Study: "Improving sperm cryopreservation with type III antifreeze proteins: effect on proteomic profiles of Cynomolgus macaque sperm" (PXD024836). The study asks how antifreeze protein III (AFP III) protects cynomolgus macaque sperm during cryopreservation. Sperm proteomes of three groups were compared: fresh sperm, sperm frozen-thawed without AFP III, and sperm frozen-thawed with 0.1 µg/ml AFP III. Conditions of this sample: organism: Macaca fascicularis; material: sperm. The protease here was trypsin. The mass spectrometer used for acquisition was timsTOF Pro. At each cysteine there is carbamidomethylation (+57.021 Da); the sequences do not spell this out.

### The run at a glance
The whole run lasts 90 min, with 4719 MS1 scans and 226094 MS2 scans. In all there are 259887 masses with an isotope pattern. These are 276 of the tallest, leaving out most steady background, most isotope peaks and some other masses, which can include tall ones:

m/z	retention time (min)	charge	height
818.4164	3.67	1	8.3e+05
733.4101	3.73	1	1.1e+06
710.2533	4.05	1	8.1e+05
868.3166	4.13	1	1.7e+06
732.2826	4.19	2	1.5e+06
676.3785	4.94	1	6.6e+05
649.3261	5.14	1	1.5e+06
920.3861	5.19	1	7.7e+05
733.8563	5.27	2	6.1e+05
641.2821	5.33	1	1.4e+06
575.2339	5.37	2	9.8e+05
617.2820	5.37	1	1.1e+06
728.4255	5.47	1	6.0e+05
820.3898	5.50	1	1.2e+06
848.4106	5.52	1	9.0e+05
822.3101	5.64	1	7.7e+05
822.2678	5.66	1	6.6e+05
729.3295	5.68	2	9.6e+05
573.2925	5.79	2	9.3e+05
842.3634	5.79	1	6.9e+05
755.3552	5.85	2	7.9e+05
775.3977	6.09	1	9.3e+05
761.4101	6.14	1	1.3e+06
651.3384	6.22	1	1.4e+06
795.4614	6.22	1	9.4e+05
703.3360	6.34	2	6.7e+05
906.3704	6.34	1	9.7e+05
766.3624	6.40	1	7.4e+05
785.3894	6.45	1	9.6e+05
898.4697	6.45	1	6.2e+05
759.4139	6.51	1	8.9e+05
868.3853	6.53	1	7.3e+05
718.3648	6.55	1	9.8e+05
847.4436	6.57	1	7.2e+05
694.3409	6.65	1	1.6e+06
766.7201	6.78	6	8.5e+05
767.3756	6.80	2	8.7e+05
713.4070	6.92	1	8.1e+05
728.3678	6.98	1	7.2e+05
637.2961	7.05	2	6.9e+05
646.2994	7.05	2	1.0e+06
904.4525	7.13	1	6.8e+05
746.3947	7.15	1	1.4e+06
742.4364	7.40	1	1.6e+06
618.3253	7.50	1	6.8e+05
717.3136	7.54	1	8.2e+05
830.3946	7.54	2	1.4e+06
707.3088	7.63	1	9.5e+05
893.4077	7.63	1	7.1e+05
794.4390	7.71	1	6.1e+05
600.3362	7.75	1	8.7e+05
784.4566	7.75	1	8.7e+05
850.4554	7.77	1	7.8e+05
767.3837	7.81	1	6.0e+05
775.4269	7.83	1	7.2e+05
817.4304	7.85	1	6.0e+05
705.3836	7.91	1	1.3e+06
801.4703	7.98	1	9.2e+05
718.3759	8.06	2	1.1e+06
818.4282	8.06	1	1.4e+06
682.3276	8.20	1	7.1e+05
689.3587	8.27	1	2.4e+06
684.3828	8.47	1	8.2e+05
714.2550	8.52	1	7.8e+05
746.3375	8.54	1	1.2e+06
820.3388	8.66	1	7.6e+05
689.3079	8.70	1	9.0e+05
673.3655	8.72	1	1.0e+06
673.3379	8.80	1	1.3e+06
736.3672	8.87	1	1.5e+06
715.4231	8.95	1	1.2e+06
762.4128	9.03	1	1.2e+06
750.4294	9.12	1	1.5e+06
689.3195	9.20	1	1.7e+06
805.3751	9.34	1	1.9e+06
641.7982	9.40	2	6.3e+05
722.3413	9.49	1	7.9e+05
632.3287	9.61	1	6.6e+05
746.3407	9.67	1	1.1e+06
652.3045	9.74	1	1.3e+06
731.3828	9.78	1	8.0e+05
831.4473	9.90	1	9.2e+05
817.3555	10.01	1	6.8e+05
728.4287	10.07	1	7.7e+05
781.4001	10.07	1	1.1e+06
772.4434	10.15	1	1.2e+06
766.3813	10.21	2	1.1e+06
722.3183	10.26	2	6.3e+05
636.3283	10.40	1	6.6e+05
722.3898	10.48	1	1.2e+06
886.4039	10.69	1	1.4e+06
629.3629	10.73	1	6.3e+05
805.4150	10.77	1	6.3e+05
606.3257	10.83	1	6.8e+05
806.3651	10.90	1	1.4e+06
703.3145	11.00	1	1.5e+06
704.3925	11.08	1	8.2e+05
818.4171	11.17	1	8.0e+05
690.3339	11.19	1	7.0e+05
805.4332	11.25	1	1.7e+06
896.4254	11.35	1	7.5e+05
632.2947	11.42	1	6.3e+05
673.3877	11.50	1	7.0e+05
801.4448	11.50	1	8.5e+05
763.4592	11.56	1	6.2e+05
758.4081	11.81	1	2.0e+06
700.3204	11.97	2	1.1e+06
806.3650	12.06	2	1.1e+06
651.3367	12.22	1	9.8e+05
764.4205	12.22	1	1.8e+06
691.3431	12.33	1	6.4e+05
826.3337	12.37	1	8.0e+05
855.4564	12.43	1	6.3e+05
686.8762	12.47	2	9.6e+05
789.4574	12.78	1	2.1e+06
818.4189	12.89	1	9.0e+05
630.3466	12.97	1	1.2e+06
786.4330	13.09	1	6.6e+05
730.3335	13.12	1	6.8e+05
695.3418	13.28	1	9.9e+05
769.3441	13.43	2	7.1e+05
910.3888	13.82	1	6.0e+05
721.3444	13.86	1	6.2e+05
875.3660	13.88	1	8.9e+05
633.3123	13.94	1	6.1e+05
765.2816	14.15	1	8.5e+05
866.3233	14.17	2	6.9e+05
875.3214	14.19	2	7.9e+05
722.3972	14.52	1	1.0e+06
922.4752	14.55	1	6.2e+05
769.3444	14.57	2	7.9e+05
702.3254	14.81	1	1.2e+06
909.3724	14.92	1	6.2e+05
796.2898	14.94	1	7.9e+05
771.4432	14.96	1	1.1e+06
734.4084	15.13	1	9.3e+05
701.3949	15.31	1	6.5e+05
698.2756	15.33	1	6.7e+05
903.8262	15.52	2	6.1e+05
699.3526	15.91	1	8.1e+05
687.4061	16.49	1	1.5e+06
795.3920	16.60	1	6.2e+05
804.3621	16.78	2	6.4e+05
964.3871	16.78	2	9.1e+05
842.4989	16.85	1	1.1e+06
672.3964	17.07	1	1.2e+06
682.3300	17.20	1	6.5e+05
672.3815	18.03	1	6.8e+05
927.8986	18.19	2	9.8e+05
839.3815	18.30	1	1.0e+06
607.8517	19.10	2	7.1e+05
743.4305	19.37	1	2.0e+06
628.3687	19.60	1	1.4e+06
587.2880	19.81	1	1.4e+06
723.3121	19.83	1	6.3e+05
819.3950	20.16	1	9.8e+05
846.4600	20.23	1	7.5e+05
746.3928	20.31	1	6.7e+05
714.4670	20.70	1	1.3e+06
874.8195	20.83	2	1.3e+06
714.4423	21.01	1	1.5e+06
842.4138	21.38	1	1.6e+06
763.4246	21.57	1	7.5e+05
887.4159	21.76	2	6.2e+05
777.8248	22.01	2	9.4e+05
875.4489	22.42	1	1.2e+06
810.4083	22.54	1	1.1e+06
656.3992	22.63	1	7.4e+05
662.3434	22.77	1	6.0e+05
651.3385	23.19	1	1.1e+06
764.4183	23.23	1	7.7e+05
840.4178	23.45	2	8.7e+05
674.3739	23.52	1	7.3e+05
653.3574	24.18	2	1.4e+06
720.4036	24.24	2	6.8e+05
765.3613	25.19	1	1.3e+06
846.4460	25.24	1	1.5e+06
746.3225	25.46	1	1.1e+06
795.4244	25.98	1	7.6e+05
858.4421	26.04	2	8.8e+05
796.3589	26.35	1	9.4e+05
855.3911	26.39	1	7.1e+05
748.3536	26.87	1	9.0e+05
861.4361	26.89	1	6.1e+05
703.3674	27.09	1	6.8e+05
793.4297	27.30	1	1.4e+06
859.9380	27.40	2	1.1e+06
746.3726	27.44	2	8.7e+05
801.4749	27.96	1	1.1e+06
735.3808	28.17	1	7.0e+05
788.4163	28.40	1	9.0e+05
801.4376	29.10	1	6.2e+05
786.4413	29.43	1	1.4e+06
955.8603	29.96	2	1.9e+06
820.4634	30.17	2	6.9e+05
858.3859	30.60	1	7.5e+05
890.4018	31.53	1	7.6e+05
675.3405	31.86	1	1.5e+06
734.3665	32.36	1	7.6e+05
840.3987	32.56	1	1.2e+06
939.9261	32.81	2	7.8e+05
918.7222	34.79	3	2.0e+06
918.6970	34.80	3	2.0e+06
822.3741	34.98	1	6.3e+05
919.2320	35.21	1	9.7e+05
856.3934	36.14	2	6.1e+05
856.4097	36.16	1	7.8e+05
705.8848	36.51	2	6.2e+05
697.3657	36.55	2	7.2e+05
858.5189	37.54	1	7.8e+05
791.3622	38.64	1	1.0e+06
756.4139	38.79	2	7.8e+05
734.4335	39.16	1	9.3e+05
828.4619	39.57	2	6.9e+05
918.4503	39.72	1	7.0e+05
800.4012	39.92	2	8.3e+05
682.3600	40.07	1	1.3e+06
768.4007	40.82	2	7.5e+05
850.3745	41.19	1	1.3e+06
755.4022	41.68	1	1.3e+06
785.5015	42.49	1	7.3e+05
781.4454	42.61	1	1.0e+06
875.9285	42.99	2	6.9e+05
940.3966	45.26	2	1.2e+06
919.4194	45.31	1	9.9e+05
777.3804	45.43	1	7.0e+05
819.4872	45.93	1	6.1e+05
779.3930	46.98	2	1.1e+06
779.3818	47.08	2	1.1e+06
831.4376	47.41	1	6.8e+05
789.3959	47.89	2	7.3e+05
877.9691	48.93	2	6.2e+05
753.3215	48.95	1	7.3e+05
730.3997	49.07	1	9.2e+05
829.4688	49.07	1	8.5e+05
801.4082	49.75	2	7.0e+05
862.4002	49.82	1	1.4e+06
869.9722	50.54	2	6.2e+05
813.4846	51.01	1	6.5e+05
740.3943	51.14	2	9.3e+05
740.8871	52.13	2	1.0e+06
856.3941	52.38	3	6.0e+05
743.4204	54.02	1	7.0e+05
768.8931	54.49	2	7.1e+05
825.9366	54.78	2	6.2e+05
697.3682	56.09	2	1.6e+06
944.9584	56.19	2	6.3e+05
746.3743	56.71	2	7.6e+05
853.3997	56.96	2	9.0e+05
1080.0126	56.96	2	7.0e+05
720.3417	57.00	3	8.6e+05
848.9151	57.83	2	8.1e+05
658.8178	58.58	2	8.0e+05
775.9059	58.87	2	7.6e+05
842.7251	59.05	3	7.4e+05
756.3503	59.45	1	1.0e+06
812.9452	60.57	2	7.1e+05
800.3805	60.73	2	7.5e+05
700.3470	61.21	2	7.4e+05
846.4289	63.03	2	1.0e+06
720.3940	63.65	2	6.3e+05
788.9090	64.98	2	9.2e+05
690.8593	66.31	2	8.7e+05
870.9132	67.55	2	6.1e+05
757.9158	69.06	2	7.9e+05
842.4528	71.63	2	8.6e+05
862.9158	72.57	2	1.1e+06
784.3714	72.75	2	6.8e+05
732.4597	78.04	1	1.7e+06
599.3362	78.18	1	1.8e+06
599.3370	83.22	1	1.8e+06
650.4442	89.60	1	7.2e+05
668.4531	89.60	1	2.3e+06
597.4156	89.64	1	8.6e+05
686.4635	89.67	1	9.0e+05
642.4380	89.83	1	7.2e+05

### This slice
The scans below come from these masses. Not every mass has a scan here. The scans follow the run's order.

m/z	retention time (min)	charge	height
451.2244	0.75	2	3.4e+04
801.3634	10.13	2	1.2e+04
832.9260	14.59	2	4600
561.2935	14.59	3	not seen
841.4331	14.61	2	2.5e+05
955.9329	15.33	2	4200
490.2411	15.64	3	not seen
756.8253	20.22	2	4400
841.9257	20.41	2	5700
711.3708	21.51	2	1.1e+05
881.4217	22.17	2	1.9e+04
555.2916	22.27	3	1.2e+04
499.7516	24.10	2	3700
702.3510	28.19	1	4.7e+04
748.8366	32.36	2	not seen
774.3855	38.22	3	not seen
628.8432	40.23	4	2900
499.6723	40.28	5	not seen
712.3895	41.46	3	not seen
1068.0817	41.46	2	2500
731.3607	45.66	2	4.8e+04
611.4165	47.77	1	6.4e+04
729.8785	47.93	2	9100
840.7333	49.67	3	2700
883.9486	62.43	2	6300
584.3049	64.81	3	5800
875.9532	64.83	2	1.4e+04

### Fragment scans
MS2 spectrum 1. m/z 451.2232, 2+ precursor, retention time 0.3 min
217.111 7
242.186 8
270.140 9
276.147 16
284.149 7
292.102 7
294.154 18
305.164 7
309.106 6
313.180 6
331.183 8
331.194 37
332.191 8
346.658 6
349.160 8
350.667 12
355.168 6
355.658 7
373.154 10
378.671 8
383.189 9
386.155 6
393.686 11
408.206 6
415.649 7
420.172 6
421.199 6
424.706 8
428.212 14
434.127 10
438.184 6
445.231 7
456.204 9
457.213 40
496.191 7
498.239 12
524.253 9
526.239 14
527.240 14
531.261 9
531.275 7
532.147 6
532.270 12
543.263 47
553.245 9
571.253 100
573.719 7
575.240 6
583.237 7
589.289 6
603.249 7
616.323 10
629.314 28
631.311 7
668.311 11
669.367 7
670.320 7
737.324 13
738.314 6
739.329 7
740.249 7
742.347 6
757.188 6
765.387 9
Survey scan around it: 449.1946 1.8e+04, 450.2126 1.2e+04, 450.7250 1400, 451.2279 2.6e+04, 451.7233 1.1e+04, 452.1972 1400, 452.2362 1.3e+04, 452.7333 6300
Labelled peaks:
m/z 331.194: y3 +PSK
m/z 445.231: y4 +N
m/z 294.154: b3 +HGV
m/z 457.213: b4 +Y
m/z 571.253: b5 +N
m/z 668.311: b6 +P
m/z 313.180: y3-H2O
m/z 428.212: y4-NH3
m/z 276.147: b3-H2O
m/z 553.245: b5-H2O
m/z 737.324: b7-H2O
m/z 738.314: b7-NH3
m/z 543.263: a5
Interpretation: HGVYNPSK 85%

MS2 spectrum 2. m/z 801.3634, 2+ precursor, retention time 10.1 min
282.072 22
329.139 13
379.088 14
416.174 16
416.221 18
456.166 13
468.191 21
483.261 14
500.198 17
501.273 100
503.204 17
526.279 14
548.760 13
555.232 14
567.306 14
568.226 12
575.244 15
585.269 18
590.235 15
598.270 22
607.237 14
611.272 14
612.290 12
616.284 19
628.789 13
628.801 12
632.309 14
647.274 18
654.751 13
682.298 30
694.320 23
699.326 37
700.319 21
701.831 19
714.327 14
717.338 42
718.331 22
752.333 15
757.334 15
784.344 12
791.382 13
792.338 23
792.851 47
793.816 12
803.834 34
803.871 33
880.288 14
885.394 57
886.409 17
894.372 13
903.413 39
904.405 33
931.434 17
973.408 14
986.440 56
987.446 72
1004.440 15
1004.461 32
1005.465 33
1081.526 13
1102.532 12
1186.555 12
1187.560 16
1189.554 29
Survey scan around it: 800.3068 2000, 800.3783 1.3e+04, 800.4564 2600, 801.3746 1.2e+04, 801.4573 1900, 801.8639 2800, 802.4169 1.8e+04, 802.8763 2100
Labelled peaks:
m/z 501.273: y4
m/z 717.338: y6 +SE
m/z 903.413: y8 +GE
m/z 986.440: y9 +T(-18.01)
m/z 1186.555: y11 +SL
m/z 694.320: y13^2 +NS
m/z 329.139: b3 +VDN
m/z 416.174: b4 +S
m/z 503.204: b5 +S
m/z 616.284: b6 +L
m/z 699.326: b7 +T(-18.01)
m/z 885.394: b9 +GE
m/z 483.261: y4-H2O
m/z 700.319: y6-NH3
m/z 1081.526: y10-H2O
m/z 585.269: y11-NH3^2
m/z 628.789: y12-NH3^2
m/z 598.270: b6-H2O
m/z 682.298: b7-NH3
m/z 792.851: parent-NH3^2
m/z 1187.560: y11 M+1
Interpretation: VDNSSLT(-18.01)GESEPQTR 50%; or VDNSSLTGE(-18.01)SEPQTR 15%; or VDNSSLTGES(-18.01)EPQTR 10%; or VDNSSLTGESE(-18.01)PQTR 10%
These differ only in where the modification sits.

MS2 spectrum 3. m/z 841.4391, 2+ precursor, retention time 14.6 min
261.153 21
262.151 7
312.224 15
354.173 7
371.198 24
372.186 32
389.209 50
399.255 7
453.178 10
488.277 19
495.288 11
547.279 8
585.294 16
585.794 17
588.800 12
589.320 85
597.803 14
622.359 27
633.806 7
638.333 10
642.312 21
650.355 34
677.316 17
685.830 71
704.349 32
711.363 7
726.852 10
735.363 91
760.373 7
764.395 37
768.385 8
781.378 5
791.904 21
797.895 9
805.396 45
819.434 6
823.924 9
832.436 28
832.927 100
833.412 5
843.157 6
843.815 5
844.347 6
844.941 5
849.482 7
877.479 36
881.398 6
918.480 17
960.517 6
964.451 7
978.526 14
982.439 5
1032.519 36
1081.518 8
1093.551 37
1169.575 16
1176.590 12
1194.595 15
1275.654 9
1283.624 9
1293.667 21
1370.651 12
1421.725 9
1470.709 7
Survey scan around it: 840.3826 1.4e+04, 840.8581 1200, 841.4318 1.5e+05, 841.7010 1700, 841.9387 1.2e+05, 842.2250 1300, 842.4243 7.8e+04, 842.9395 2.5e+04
Labelled peaks:
m/z 261.153: y2 +NK
m/z 389.209: y3 +Q
m/z 488.277: y4 +V
m/z 589.320: y5 +T
m/z 704.349: y6 +D
m/z 805.396: y7 +T
m/z 918.480: y8 +L
m/z 1032.519: y9 +N
m/z 1169.575: y10 +H
m/z 585.294: y10^2
m/z 1283.624: y11 +N
m/z 642.312: y11^2
m/z 1370.651: y12 +S
m/z 685.830: y12^2
m/z 735.363: y13^2 +V
m/z 791.904: y14^2 +I
m/z 312.224: b3 +VIV
m/z 399.255: b4 +S
m/z 650.355: b6 +NH
m/z 764.395: b7 +N
m/z 877.479: b8 +L
m/z 978.526: b9 +T
m/z 1093.551: b10 +D
m/z 547.279: b10^2
m/z 1194.595: b11 +T
m/z 597.803: b11^2
m/z 1293.667: b12 +V
m/z 1421.725: b13 +Q
m/z 711.363: b13^2
m/z 768.385: b14^2 +N
m/z 371.198: y3-H2O
m/z 372.186: y3-NH3
m/z 633.806: y11-NH3^2
m/z 677.316: y12-NH3^2
m/z 726.852: y13-NH3^2
m/z 495.288: b5-H2O
m/z 960.517: b9-H2O
m/z 1176.590: b11-H2O
m/z 588.800: b11-H2O^2
m/z 1275.654: b12-H2O
m/z 638.333: b12-H2O^2
m/z 622.359: a6
m/z 849.482: a8
m/z 832.436: parent-H2O^2
m/z 832.927: parent-NH3^2
m/z 453.178: int SNHN
m/z 585.794: y10^2 M+1
Interpretation: VIVSNHNLTDTVQNK 99%

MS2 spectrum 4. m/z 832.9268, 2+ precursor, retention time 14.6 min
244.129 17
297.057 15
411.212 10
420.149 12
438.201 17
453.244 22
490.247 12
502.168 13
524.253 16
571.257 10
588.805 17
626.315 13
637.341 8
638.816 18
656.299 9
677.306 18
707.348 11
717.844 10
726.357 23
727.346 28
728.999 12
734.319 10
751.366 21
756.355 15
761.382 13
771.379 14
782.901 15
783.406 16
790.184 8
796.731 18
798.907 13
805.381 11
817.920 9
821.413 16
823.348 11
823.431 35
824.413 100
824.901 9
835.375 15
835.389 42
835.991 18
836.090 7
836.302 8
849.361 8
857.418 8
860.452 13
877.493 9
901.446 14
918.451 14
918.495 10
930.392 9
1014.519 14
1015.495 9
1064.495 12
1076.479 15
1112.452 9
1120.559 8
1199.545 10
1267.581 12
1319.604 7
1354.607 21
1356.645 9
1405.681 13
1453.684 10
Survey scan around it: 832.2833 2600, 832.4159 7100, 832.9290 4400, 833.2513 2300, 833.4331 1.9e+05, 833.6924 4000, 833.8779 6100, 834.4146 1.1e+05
Labelled peaks: no assignments
Interpretation: unassigned

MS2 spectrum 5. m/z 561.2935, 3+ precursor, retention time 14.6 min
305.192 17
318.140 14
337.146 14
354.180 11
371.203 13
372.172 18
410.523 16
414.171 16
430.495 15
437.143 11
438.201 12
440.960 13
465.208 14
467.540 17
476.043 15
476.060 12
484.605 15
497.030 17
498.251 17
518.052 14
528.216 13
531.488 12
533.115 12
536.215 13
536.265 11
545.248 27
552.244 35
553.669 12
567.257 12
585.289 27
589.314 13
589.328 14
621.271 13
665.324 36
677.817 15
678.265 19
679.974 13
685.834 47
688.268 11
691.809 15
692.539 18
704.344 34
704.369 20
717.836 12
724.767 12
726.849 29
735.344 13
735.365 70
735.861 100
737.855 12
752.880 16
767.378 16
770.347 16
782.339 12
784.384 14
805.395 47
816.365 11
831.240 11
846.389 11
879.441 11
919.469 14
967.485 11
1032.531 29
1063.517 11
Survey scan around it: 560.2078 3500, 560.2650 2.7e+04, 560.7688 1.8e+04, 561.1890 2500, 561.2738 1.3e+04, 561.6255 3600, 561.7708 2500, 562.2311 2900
The same neutral mass as scan 3, in a different charge state and at about the same time. Shared peaks include scan 3's y5, y7, y9, y10^2, y12^2 and y13^2.
Labelled peaks:
m/z 589.328: y5
m/z 704.369: y6 +D
m/z 805.395: y7 +T
m/z 1032.531: y9 +NL
m/z 585.289: y10^2 +H
m/z 685.834: y12^2 +SN
m/z 735.365: y13^2 +V
m/z 371.203: y3-H2O
m/z 726.849: y13-NH3^2
m/z 735.861: y13^2 M+1
Interpretation: VIVSNHNLTDTVQNK 99%

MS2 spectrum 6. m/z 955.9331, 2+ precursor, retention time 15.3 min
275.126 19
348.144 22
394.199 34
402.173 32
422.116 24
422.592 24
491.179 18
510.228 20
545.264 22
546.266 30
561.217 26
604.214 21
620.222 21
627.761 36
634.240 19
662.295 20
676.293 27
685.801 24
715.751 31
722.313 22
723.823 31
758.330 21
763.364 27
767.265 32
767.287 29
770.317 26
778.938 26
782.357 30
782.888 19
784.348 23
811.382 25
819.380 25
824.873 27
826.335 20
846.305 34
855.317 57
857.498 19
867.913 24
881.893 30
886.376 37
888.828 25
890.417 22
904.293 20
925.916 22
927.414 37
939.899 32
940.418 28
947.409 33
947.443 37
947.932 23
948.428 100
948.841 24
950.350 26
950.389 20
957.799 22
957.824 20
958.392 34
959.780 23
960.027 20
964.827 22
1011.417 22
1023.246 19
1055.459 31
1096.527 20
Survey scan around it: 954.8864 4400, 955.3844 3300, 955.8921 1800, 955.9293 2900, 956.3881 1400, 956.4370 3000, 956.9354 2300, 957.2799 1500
Labelled peaks:
m/z 348.144: y3 +TNN
m/z 1096.527: y11
m/z 819.380: y15^2
m/z 402.173: b3 +LCQ
m/z 886.376: b7
m/z 782.357: b14^2
m/z 723.823: b13-H2O^2
m/z 947.443: parent-NH3^2
Interpretation: LCQHFEAVHSGTPVTNN 25%

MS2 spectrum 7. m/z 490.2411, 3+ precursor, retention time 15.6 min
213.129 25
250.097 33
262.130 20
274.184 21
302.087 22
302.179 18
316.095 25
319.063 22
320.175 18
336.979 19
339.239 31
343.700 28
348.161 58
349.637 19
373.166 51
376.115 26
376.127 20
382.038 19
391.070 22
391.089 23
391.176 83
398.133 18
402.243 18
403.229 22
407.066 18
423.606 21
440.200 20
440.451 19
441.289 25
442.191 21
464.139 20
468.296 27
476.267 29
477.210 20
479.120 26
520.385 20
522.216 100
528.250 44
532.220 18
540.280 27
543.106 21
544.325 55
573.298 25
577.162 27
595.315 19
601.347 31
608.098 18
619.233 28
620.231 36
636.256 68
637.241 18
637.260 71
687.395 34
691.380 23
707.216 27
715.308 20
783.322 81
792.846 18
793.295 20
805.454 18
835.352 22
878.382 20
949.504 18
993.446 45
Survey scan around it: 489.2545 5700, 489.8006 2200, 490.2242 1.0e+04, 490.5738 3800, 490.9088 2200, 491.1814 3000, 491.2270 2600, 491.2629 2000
Labelled peaks:
m/z 391.176: y3 +EDK
m/z 522.216: y4 +M
m/z 636.256: y5 +N
m/z 783.322: y6 +F
m/z 348.161: b3 +(-17.03)-QHV
m/z 343.700: b6^2 +KPL
m/z 373.166: y3-H2O
m/z 619.233: y5-NH3
Interpretation: (-17.03)-QHVKPLFNMEDK 99%

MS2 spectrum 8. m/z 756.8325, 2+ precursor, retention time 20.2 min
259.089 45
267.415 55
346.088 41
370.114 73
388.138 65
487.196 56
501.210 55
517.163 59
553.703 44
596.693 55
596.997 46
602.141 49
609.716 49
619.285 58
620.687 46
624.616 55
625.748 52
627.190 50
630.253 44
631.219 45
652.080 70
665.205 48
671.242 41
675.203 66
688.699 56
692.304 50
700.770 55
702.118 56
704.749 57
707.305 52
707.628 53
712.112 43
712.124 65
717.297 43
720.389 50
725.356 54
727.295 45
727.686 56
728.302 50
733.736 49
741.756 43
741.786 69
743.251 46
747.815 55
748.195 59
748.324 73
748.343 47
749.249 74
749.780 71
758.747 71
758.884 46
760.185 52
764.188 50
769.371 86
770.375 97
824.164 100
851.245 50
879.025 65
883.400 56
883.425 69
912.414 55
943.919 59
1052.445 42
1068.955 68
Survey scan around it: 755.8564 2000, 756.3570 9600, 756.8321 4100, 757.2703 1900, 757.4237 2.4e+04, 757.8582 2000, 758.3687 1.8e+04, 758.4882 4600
Labelled peaks:
m/z 769.371: y6
m/z 883.425: y7 +N
m/z 692.304: y11^2
m/z 259.089: b2 +EE
m/z 388.138: b3 +E
m/z 501.210: b4 +L
m/z 630.253: b5 +E
m/z 619.285: y10-NH3^2
m/z 370.114: b3-H2O
m/z 747.815: parent-H2O^2
m/z 748.324: parent-NH3^2
Interpretation: EEELENPM(+15.99)NVHR 35%

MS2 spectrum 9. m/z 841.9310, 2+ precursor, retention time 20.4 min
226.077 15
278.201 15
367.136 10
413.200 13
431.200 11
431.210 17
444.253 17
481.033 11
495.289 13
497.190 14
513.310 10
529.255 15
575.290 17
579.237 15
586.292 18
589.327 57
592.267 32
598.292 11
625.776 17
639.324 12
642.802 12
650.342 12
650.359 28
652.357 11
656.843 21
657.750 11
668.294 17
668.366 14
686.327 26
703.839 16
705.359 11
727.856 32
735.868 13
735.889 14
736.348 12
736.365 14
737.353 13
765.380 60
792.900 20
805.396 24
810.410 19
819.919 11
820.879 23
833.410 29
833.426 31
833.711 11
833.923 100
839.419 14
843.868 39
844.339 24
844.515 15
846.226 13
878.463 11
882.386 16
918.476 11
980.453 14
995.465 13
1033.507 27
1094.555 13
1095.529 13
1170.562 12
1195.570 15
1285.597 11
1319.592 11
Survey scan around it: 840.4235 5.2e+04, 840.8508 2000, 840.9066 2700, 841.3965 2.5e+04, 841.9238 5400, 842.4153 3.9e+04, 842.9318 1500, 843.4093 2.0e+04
Relative to scan 3, the neutral mass is about 0.98 Da heavier. The peaks in common include scan 3's b6, y5, y7 and y8. Moved by the same mass, divided by the ion's charge: scan 3's b7 to 765.380, b8 to 878.463, b10 to 1094.555, b11 to 1195.570, b11^2 to 598.292.
Labelled peaks:
m/z 589.327: y5
m/z 805.396: y7 +TD
m/z 918.476: y8 +L
m/z 1033.507: y9 +N(+0.98)
m/z 1170.562: y10 +H
m/z 642.802: y11^2 +N
m/z 686.327: y12^2 +S
m/z 735.868: y13^2 +V
m/z 513.310: b5
m/z 650.359: b6 +H
m/z 765.380: b7 +N(+0.98)
m/z 878.463: b8 +L
m/z 1094.555: b10 +TD
m/z 1195.570: b11 +T
m/z 598.292: b11^2
m/z 495.289: b5-H2O
m/z 639.324: b12-NH3^2
m/z 833.426: parent-NH3^2
m/z 431.210: int LTDT
m/z 736.365: y13^2 M+1
Interpretation: VIVSNHN(+0.98)LTDTVQNK 99%

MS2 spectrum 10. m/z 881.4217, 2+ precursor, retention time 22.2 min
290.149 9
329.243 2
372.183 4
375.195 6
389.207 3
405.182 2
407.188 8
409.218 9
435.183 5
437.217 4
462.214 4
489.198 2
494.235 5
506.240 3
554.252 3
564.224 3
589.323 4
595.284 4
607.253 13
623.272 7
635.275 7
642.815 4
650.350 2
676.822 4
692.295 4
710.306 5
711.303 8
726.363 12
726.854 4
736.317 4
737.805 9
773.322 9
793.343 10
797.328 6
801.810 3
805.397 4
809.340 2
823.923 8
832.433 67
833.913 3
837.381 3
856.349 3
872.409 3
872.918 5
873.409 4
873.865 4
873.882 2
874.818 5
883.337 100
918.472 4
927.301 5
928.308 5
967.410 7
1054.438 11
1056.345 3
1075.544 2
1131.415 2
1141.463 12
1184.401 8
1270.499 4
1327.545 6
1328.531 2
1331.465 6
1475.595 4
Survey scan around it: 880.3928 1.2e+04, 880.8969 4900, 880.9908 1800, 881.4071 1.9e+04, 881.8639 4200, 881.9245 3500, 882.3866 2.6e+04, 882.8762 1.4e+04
Labelled peaks:
m/z 389.207: y3 +QNK
m/z 589.323: y5 +TV
m/z 650.350: b6
m/z 372.183: y3-NH3
m/z 676.822: y12-H3PO4^2
m/z 726.363: y13-H3PO4^2
m/z 1075.544: b10-H3PO4
m/z 832.433: parent-H3PO4^2
m/z 872.409: parent-H2O^2
m/z 872.918: parent-NH3^2
Interpretation: VIVSNHNLT(+79.97)DTVQNK 20%; or VIVS(+79.97)NHNLTDTVQNK 15%
These differ only in where the modification sits.

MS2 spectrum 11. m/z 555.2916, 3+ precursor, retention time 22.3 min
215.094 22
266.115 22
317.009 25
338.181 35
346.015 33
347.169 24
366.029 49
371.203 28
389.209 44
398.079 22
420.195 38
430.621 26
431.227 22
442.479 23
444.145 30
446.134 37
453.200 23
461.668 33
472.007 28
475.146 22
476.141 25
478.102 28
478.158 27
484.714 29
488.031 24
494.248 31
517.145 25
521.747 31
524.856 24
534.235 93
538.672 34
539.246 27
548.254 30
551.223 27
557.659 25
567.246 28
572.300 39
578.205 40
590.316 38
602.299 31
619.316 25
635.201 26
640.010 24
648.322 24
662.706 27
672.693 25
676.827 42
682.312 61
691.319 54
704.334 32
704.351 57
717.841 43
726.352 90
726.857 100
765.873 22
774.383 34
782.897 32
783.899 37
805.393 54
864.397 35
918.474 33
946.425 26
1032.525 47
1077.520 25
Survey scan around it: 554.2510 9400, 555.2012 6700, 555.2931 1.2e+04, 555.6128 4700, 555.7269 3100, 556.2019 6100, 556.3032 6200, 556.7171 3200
Compared with scan 5, this peptide measures about 18.01 Da lighter. The peaks in common include that scan's y7 and y9. Moved by the same mass, divided by the ion's charge: scan 5's y12^2 to 676.827, y13^2 to 726.352.
Labelled peaks:
m/z 389.209: y3 +QNK
m/z 704.351: y6 +DTV
m/z 805.393: y7 +T
m/z 918.474: y8 +L
m/z 1032.525: y9 +N
m/z 676.827: y12^2 +S(-18.01)NH
m/z 726.352: y13^2 +V
m/z 782.897: y14^2 +I
m/z 572.300: y5-NH3
m/z 717.841: y13-NH3^2
m/z 774.383: y14-NH3^2
m/z 420.195: int VS(-18.01)NH
m/z 726.857: y13^2 M+1
Interpretation: VIVS(-18.01)NHNLTDTVQNK 85%

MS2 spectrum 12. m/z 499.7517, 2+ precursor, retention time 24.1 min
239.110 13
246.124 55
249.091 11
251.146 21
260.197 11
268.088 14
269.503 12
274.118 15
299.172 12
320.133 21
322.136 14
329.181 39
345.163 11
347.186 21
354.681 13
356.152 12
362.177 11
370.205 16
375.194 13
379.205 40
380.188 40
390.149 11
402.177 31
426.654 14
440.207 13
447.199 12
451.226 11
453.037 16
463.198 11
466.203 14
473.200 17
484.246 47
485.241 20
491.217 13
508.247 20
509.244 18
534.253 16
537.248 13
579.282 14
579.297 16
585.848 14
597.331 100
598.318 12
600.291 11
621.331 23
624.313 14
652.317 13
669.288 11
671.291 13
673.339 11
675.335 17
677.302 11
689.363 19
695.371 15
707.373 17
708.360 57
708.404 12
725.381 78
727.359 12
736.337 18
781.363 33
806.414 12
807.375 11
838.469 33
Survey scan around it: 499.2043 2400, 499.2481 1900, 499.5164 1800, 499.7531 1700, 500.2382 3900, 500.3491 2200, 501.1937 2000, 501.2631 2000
Labelled peaks:
m/z 347.186: y3 +EAK
m/z 484.246: y4 +H
m/z 597.331: y5 +L
m/z 299.172: y5^2
m/z 725.381: y6 +Q
m/z 838.469: y7 +L
m/z 274.118: b2 +CL
m/z 402.177: b3 +Q
m/z 652.317: b5 +LH
m/z 781.363: b6 +E
m/z 329.181: y3-H2O
m/z 707.373: y6-H2O
m/z 708.360: y6-NH3
m/z 354.681: y6-NH3^2
m/z 246.124: a2
m/z 251.146: int LH
m/z 362.177: int LHE-H2O
m/z 379.205: int QLH
m/z 380.188: int LHE
m/z 451.226: int LHEA
m/z 508.247: int QLHE
Interpretation: CLQLHEAK 99%

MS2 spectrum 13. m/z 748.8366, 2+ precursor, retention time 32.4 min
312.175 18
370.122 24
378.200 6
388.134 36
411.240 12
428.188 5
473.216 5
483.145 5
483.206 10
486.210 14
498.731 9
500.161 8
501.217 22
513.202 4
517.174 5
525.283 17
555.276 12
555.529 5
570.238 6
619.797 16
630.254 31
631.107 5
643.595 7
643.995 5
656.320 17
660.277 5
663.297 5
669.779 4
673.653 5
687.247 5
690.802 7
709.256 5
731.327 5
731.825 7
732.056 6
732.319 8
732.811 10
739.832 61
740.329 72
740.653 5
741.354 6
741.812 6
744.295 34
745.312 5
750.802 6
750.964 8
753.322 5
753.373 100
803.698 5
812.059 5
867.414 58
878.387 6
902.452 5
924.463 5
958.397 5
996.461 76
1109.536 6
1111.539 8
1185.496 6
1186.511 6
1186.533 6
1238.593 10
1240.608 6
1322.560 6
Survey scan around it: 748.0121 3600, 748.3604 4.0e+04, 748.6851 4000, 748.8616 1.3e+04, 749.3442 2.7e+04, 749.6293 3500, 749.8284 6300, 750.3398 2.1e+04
Labelled peaks:
m/z 312.175: y2 +HR
m/z 411.240: y3 +V
m/z 525.283: y4 +N
m/z 656.320: y5 +M
m/z 753.373: y6 +P
m/z 867.414: y7 +N
m/z 996.461: y8 +E
m/z 498.731: y8^2
m/z 1109.536: y9 +L
m/z 555.276: y9^2
m/z 1238.593: y10 +E
m/z 619.797: y10^2
m/z 388.134: b3 +EEE
m/z 501.217: b4 +L
m/z 630.254: b5 +E
m/z 744.295: b6 +N
m/z 1185.496: b10
m/z 1322.560: b11 +H
m/z 370.122: b3-H2O
m/z 483.206: b4-H2O
m/z 473.216: a4
m/z 739.832: parent-H2O^2
m/z 740.329: parent-NH3^2
m/z 486.210: int ELEN
Interpretation: EEELENPMNVHR 99%

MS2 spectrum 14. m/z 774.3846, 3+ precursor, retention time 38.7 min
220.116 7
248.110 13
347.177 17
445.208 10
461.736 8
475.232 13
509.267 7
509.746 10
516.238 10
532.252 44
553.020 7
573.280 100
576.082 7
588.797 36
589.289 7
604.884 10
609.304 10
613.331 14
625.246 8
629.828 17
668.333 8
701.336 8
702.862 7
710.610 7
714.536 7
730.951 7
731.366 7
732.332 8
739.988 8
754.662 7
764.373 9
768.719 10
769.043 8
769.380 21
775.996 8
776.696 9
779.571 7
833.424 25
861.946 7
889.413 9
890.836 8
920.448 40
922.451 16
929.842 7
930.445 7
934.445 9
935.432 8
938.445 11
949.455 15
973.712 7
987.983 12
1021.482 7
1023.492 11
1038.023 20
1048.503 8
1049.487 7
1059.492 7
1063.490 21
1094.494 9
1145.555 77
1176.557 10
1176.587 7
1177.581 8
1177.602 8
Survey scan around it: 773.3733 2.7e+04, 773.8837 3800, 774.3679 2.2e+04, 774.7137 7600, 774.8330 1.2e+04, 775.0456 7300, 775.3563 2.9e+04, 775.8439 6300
Labelled peaks:
m/z 1038.023: y18^2
m/z 475.232: b5
m/z 532.252: b6 +G
m/z 922.451: b16^2
m/z 1048.503: y9-NH3
Interpretation: RSSGSGWHLERMTLMNTLNK at M+3 35%; or EFLAKEESQIPVDEVFFHR at M+1 25%
More than one peptide fits the precursor and some of the fragments.

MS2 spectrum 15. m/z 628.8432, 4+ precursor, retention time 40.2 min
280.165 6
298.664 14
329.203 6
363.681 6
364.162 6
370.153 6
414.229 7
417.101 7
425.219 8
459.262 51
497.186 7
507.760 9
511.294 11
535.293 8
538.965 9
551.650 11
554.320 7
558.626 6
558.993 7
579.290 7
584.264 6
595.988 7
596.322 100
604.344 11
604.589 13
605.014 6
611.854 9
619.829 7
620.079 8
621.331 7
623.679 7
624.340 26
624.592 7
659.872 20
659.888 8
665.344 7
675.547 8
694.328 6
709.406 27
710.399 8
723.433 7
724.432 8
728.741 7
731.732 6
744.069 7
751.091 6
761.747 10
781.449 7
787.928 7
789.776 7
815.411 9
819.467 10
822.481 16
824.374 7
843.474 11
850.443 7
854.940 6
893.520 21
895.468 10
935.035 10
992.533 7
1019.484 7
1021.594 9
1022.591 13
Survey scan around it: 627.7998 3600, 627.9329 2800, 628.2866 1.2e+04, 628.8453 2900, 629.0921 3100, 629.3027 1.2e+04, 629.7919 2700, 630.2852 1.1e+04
Labelled peaks:
m/z 459.262: y4
m/z 596.322: y5 +H
m/z 298.664: y5^2
m/z 709.406: y6 +I
m/z 822.481: y7 +L
m/z 893.520: y8 +A
m/z 1021.594: y9 +Q
m/z 511.294: y9^2
m/z 659.888: y12^2 +PSI
m/z 604.344: y16^3
m/z 761.747: y21^3
m/z 579.290: y5-NH3
m/z 624.340: parent-H2O^4
m/z 624.592: parent-NH3^4
Interpretation: QTTSNLGHLNKPSIQALIHGLNR 90%

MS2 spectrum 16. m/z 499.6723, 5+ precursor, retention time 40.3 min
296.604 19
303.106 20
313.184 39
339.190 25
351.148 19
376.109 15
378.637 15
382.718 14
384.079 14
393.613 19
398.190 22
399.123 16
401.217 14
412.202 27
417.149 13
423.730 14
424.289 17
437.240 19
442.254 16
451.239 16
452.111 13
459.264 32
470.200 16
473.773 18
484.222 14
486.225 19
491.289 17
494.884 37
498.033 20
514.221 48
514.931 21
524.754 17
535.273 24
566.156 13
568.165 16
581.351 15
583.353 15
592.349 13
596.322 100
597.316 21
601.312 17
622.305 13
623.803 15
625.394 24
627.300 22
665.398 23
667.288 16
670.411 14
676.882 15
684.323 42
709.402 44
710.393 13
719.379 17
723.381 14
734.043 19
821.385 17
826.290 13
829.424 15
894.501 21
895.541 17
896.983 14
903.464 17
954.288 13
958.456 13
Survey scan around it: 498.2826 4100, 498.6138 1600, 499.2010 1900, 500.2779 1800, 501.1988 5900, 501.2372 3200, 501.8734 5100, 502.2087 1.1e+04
Labelled peaks:
m/z 459.264: y4
m/z 596.322: y5 +H
m/z 709.402: y6 +I
m/z 514.221: b5-H2O
m/z 627.300: b6-H2O
m/z 684.323: b7-H2O
m/z 821.385: b8-H2O
m/z 524.754: b10-H2O^2
m/z 592.349: int PS(-18.01)IQAL
Interpretation: QTTSNLGHLNKPS(-18.01)IQALIHGLNR 10%; or QT(-18.01)TSNLGHLNKPSIQALIHGLNR 10%; or QTT(-18.01)SNLGHLNKPSIQALIHGLNR 10%; or QTTS(-18.01)NLGHLNKPSIQALIHGLNR 5%
These differ only in where the modification sits.

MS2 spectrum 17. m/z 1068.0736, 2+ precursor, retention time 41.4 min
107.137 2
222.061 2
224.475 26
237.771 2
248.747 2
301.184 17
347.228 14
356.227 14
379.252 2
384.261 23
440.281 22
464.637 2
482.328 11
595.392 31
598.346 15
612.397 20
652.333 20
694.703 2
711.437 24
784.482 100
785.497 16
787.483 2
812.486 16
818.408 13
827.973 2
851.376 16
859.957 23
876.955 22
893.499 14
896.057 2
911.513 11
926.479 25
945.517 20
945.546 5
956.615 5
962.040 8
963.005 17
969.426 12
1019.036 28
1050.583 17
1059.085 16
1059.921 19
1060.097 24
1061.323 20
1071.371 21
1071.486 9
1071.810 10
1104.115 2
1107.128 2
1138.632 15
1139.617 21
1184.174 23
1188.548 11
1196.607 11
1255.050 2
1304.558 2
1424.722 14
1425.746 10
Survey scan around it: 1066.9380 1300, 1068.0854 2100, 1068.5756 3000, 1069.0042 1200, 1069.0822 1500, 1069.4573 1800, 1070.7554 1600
Labelled peaks:
m/z 347.228: y3 +VTK
m/z 784.482: y8
m/z 1050.583: y10 +EH
m/z 1424.722: y14
m/z 876.955: y18^2
m/z 926.479: y19^2 +V
m/z 482.328: b5
m/z 711.437: b8 +GTA
m/z 911.513: b10 +EA
m/z 818.408: y17-H2O^2
m/z 893.499: b10-H2O
m/z 1196.607: b13-H2O
m/z 1059.085: parent-H2O^2
Interpretation: VLAVVGTAEASSEHPLGVAVTK 90%

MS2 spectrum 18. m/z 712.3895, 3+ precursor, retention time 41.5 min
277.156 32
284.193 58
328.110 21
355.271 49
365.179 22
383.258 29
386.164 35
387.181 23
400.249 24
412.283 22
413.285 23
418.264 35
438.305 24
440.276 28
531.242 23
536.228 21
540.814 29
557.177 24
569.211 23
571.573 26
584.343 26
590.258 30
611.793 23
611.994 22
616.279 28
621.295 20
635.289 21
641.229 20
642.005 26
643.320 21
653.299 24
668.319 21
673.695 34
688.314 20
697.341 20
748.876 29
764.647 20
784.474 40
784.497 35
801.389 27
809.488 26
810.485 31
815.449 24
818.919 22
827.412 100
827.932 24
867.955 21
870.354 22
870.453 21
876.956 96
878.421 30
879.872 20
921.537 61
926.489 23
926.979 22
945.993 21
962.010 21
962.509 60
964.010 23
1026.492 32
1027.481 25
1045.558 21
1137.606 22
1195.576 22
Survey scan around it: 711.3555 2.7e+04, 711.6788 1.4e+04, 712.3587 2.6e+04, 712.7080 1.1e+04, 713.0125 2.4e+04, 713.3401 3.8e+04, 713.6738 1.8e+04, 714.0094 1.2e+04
The same neutral mass as scan 17, at another charge and at about the same time. Recurring here: that scan's y8, y18^2 and y19^2.
Labelled peaks:
m/z 418.264: y4
m/z 784.497: y8
m/z 921.537: y9 +H
m/z 1137.606: y11 +SE
m/z 827.412: y17^2
m/z 876.956: y18^2 +V
m/z 926.489: y19^2 +V
m/z 962.010: y20^2 +A
m/z 284.193: b3 +VLA
m/z 383.258: b4 +V
m/z 400.249: y4-H2O
m/z 818.919: y17-NH3^2
m/z 867.955: y18-H2O^2
m/z 355.271: a4
Interpretation: VLAVVGTAEASSEHPLGVAVTK 90%

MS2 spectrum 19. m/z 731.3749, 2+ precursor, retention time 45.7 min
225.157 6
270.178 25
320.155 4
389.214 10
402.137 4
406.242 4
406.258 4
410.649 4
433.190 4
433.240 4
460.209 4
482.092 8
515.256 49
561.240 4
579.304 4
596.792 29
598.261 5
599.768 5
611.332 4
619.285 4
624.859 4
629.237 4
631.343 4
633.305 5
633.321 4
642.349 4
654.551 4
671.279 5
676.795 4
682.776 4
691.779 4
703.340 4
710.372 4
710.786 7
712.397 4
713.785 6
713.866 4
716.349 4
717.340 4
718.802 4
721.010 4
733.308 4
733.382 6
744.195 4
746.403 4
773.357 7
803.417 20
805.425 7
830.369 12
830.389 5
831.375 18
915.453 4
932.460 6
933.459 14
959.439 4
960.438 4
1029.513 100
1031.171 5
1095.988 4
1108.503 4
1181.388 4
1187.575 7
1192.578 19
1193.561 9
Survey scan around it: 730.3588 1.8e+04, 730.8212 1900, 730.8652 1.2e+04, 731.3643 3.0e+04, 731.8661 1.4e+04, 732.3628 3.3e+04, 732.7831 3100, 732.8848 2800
Labelled peaks:
m/z 633.321: y5
m/z 746.403: y6 +L
m/z 803.417: y7 +G
m/z 932.460: y8 +E
m/z 1029.513: y9 +P
m/z 515.256: y9^2
m/z 1192.578: y10 +Y
m/z 596.792: y10^2
m/z 270.178: b3 +GVL
m/z 433.240: b4 +Y
m/z 716.349: b7 +PEG
m/z 915.453: y8-NH3
Interpretation: GVLYPEGLELSER 99%

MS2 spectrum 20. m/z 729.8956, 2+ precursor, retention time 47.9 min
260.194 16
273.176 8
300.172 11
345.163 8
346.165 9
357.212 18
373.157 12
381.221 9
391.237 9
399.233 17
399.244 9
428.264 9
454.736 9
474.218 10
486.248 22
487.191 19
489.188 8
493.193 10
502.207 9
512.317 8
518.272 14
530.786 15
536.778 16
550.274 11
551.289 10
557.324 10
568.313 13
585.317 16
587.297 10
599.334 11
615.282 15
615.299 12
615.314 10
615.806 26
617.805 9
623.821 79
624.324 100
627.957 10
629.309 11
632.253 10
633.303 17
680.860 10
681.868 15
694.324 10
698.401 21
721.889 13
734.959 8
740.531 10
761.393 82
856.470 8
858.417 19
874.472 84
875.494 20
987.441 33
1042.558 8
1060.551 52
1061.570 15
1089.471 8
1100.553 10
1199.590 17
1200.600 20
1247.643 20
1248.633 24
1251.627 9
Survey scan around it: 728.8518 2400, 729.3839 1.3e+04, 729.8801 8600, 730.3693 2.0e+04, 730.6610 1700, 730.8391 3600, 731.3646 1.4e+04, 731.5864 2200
Labelled peaks:
m/z 260.194: y2 +IK
m/z 518.272: y4 +EE
m/z 633.303: y5 +D
m/z 761.393: y6 +K
m/z 874.472: y7 +L
m/z 1060.551: y8 +W
m/z 530.786: y8^2
m/z 623.821: y9^2 +W
m/z 399.244: b3 +VIW
m/z 585.317: b4 +W
m/z 698.401: b5 +L
m/z 1199.590: b9
m/z 615.299: y5-H2O
m/z 856.470: y7-H2O
m/z 1042.558: y8-H2O
m/z 615.314: y9-NH3^2
m/z 381.221: b3-H2O
m/z 357.212: int LKD
m/z 428.264: int WLK
m/z 486.248: int IWW
m/z 502.207: int KDEE
m/z 624.324: y9^2 M+1
m/z 1200.600: b9 M+1
Interpretation: VIWWLKDEEIK 99%

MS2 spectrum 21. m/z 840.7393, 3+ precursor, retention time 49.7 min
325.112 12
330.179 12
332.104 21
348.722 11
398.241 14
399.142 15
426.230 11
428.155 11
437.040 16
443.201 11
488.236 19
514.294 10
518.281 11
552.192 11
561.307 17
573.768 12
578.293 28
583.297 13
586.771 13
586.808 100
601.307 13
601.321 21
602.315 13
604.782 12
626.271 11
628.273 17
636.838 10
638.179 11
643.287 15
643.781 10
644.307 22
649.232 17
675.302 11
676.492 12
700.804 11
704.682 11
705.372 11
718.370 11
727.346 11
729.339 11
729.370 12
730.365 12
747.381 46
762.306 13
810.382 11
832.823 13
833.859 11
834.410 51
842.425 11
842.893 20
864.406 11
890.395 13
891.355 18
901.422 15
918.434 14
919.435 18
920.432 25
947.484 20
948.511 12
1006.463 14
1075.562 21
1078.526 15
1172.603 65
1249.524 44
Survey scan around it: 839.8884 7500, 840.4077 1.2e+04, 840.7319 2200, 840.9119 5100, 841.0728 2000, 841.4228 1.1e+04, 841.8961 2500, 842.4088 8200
Labelled peaks:
m/z 747.381: y7
m/z 834.410: y8 +S
m/z 947.484: y9 +L
m/z 1075.562: y10 +Q
m/z 1172.603: y11 +P
m/z 586.808: y11^2
m/z 488.236: b5
m/z 601.321: b6 +I
m/z 918.434: b9 +STE
m/z 1249.524: b12 +SED
m/z 729.370: y7-H2O
m/z 730.365: y7-NH3
m/z 578.293: y11-NH3^2
m/z 583.297: b6-H2O
m/z 332.104: int SED
m/z 426.230: int PQLS
Interpretation: STGIEISTESEDVPQLSGETAIEK 90%

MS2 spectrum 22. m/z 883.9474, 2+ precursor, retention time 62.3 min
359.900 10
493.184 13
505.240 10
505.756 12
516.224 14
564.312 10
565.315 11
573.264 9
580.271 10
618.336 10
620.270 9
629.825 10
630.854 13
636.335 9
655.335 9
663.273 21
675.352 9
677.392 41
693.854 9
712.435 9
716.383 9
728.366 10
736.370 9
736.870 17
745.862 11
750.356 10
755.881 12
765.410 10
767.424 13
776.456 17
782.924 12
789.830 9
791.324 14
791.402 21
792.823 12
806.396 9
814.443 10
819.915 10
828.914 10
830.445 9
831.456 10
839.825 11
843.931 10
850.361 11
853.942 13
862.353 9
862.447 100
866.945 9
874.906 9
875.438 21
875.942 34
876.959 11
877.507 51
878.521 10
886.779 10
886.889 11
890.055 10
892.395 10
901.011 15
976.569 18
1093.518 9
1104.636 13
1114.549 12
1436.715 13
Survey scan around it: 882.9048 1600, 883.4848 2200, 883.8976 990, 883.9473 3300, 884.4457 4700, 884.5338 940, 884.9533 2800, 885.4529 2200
Labelled peaks:
m/z 564.312: y4
m/z 677.392: y5 +L
m/z 776.456: y6 +V
m/z 877.507: y7 +T
m/z 976.569: y8 +V
m/z 1104.636: y9 +Q
m/z 663.273: b5
m/z 791.324: b6 +Q
m/z 875.438: parent-NH3^2
m/z 875.942: parent-NH3^2 M+1
Interpretation: M(+15.99)SQEK(+43.01)QVTVLELFR 40%

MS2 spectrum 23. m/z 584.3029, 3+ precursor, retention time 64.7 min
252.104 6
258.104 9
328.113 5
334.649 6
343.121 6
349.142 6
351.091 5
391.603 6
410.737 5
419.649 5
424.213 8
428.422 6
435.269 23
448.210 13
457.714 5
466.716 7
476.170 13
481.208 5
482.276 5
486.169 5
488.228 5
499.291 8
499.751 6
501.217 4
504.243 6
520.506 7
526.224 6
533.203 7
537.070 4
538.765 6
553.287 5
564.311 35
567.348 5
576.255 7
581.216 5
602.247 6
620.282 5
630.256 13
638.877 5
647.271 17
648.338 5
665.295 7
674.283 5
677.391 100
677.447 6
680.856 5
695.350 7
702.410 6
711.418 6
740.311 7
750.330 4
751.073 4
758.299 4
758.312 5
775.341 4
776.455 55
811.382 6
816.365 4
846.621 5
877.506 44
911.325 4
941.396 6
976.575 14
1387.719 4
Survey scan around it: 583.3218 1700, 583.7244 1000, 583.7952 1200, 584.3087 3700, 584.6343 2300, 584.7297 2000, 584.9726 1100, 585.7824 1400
Labelled peaks:
m/z 435.269: y3 +LFR
m/z 564.311: y4 +E
m/z 677.391: y5 +L
m/z 776.455: y6 +V
m/z 877.506: y7 +T
m/z 976.575: y8 +V
m/z 476.170: b4
m/z 647.271: b5 +K(+43.01)
m/z 775.341: b6 +Q
m/z 488.228: b8^2 +VT
m/z 630.256: b5-NH3
m/z 758.312: b6-NH3
Interpretation: MSQEK(+43.01)QVTVLELFR 90%

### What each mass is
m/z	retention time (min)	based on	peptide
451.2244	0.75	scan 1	HGVYNPSK
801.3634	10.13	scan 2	VDNSSLT(-18.01)GESEPQTR (site uncertain)
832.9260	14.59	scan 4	unknown
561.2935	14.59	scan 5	VIVSNHNLTDTVQNK
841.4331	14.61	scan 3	VIVSNHNLTDTVQNK
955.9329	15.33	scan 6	LCQHFEAVHSGTPVTNN (only a guess)
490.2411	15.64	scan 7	(-17.03)-QHVKPLFNMEDK
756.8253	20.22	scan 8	EEELENPM(+15.99)NVHR (only a guess)
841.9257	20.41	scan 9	VIVSNHN(+0.98)LTDTVQNK
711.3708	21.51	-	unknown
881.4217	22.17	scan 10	VIVSNHNLT(+79.97)DTVQNK (only a guess)
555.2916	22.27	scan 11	VIVS(-18.01)NHNLTDTVQNK
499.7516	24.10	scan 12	CLQLHEAK
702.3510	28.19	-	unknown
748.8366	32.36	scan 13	EEELENPMNVHR
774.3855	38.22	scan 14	RSSGSGWHLERMTLMNTLNK at M+3 (only a guess)
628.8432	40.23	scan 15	QTTSNLGHLNKPSIQALIHGLNR
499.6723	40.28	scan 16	QTTSNLGHLNKPS(-18.01)IQALIHGLNR (only a guess)
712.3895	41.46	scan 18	VLAVVGTAEASSEHPLGVAVTK
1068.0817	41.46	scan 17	VLAVVGTAEASSEHPLGVAVTK
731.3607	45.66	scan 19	GVLYPEGLELSER
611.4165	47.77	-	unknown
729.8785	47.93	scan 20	VIWWLKDEEIK
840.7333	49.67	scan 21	STGIEISTESEDVPQLSGETAIEK
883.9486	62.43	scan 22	M(+15.99)SQEK(+43.01)QVTVLELFR (only a guess)
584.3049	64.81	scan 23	MSQEK(+43.01)QVTVLELFR
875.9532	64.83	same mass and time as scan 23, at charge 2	MSQEK(+43.01)QVTVLELFR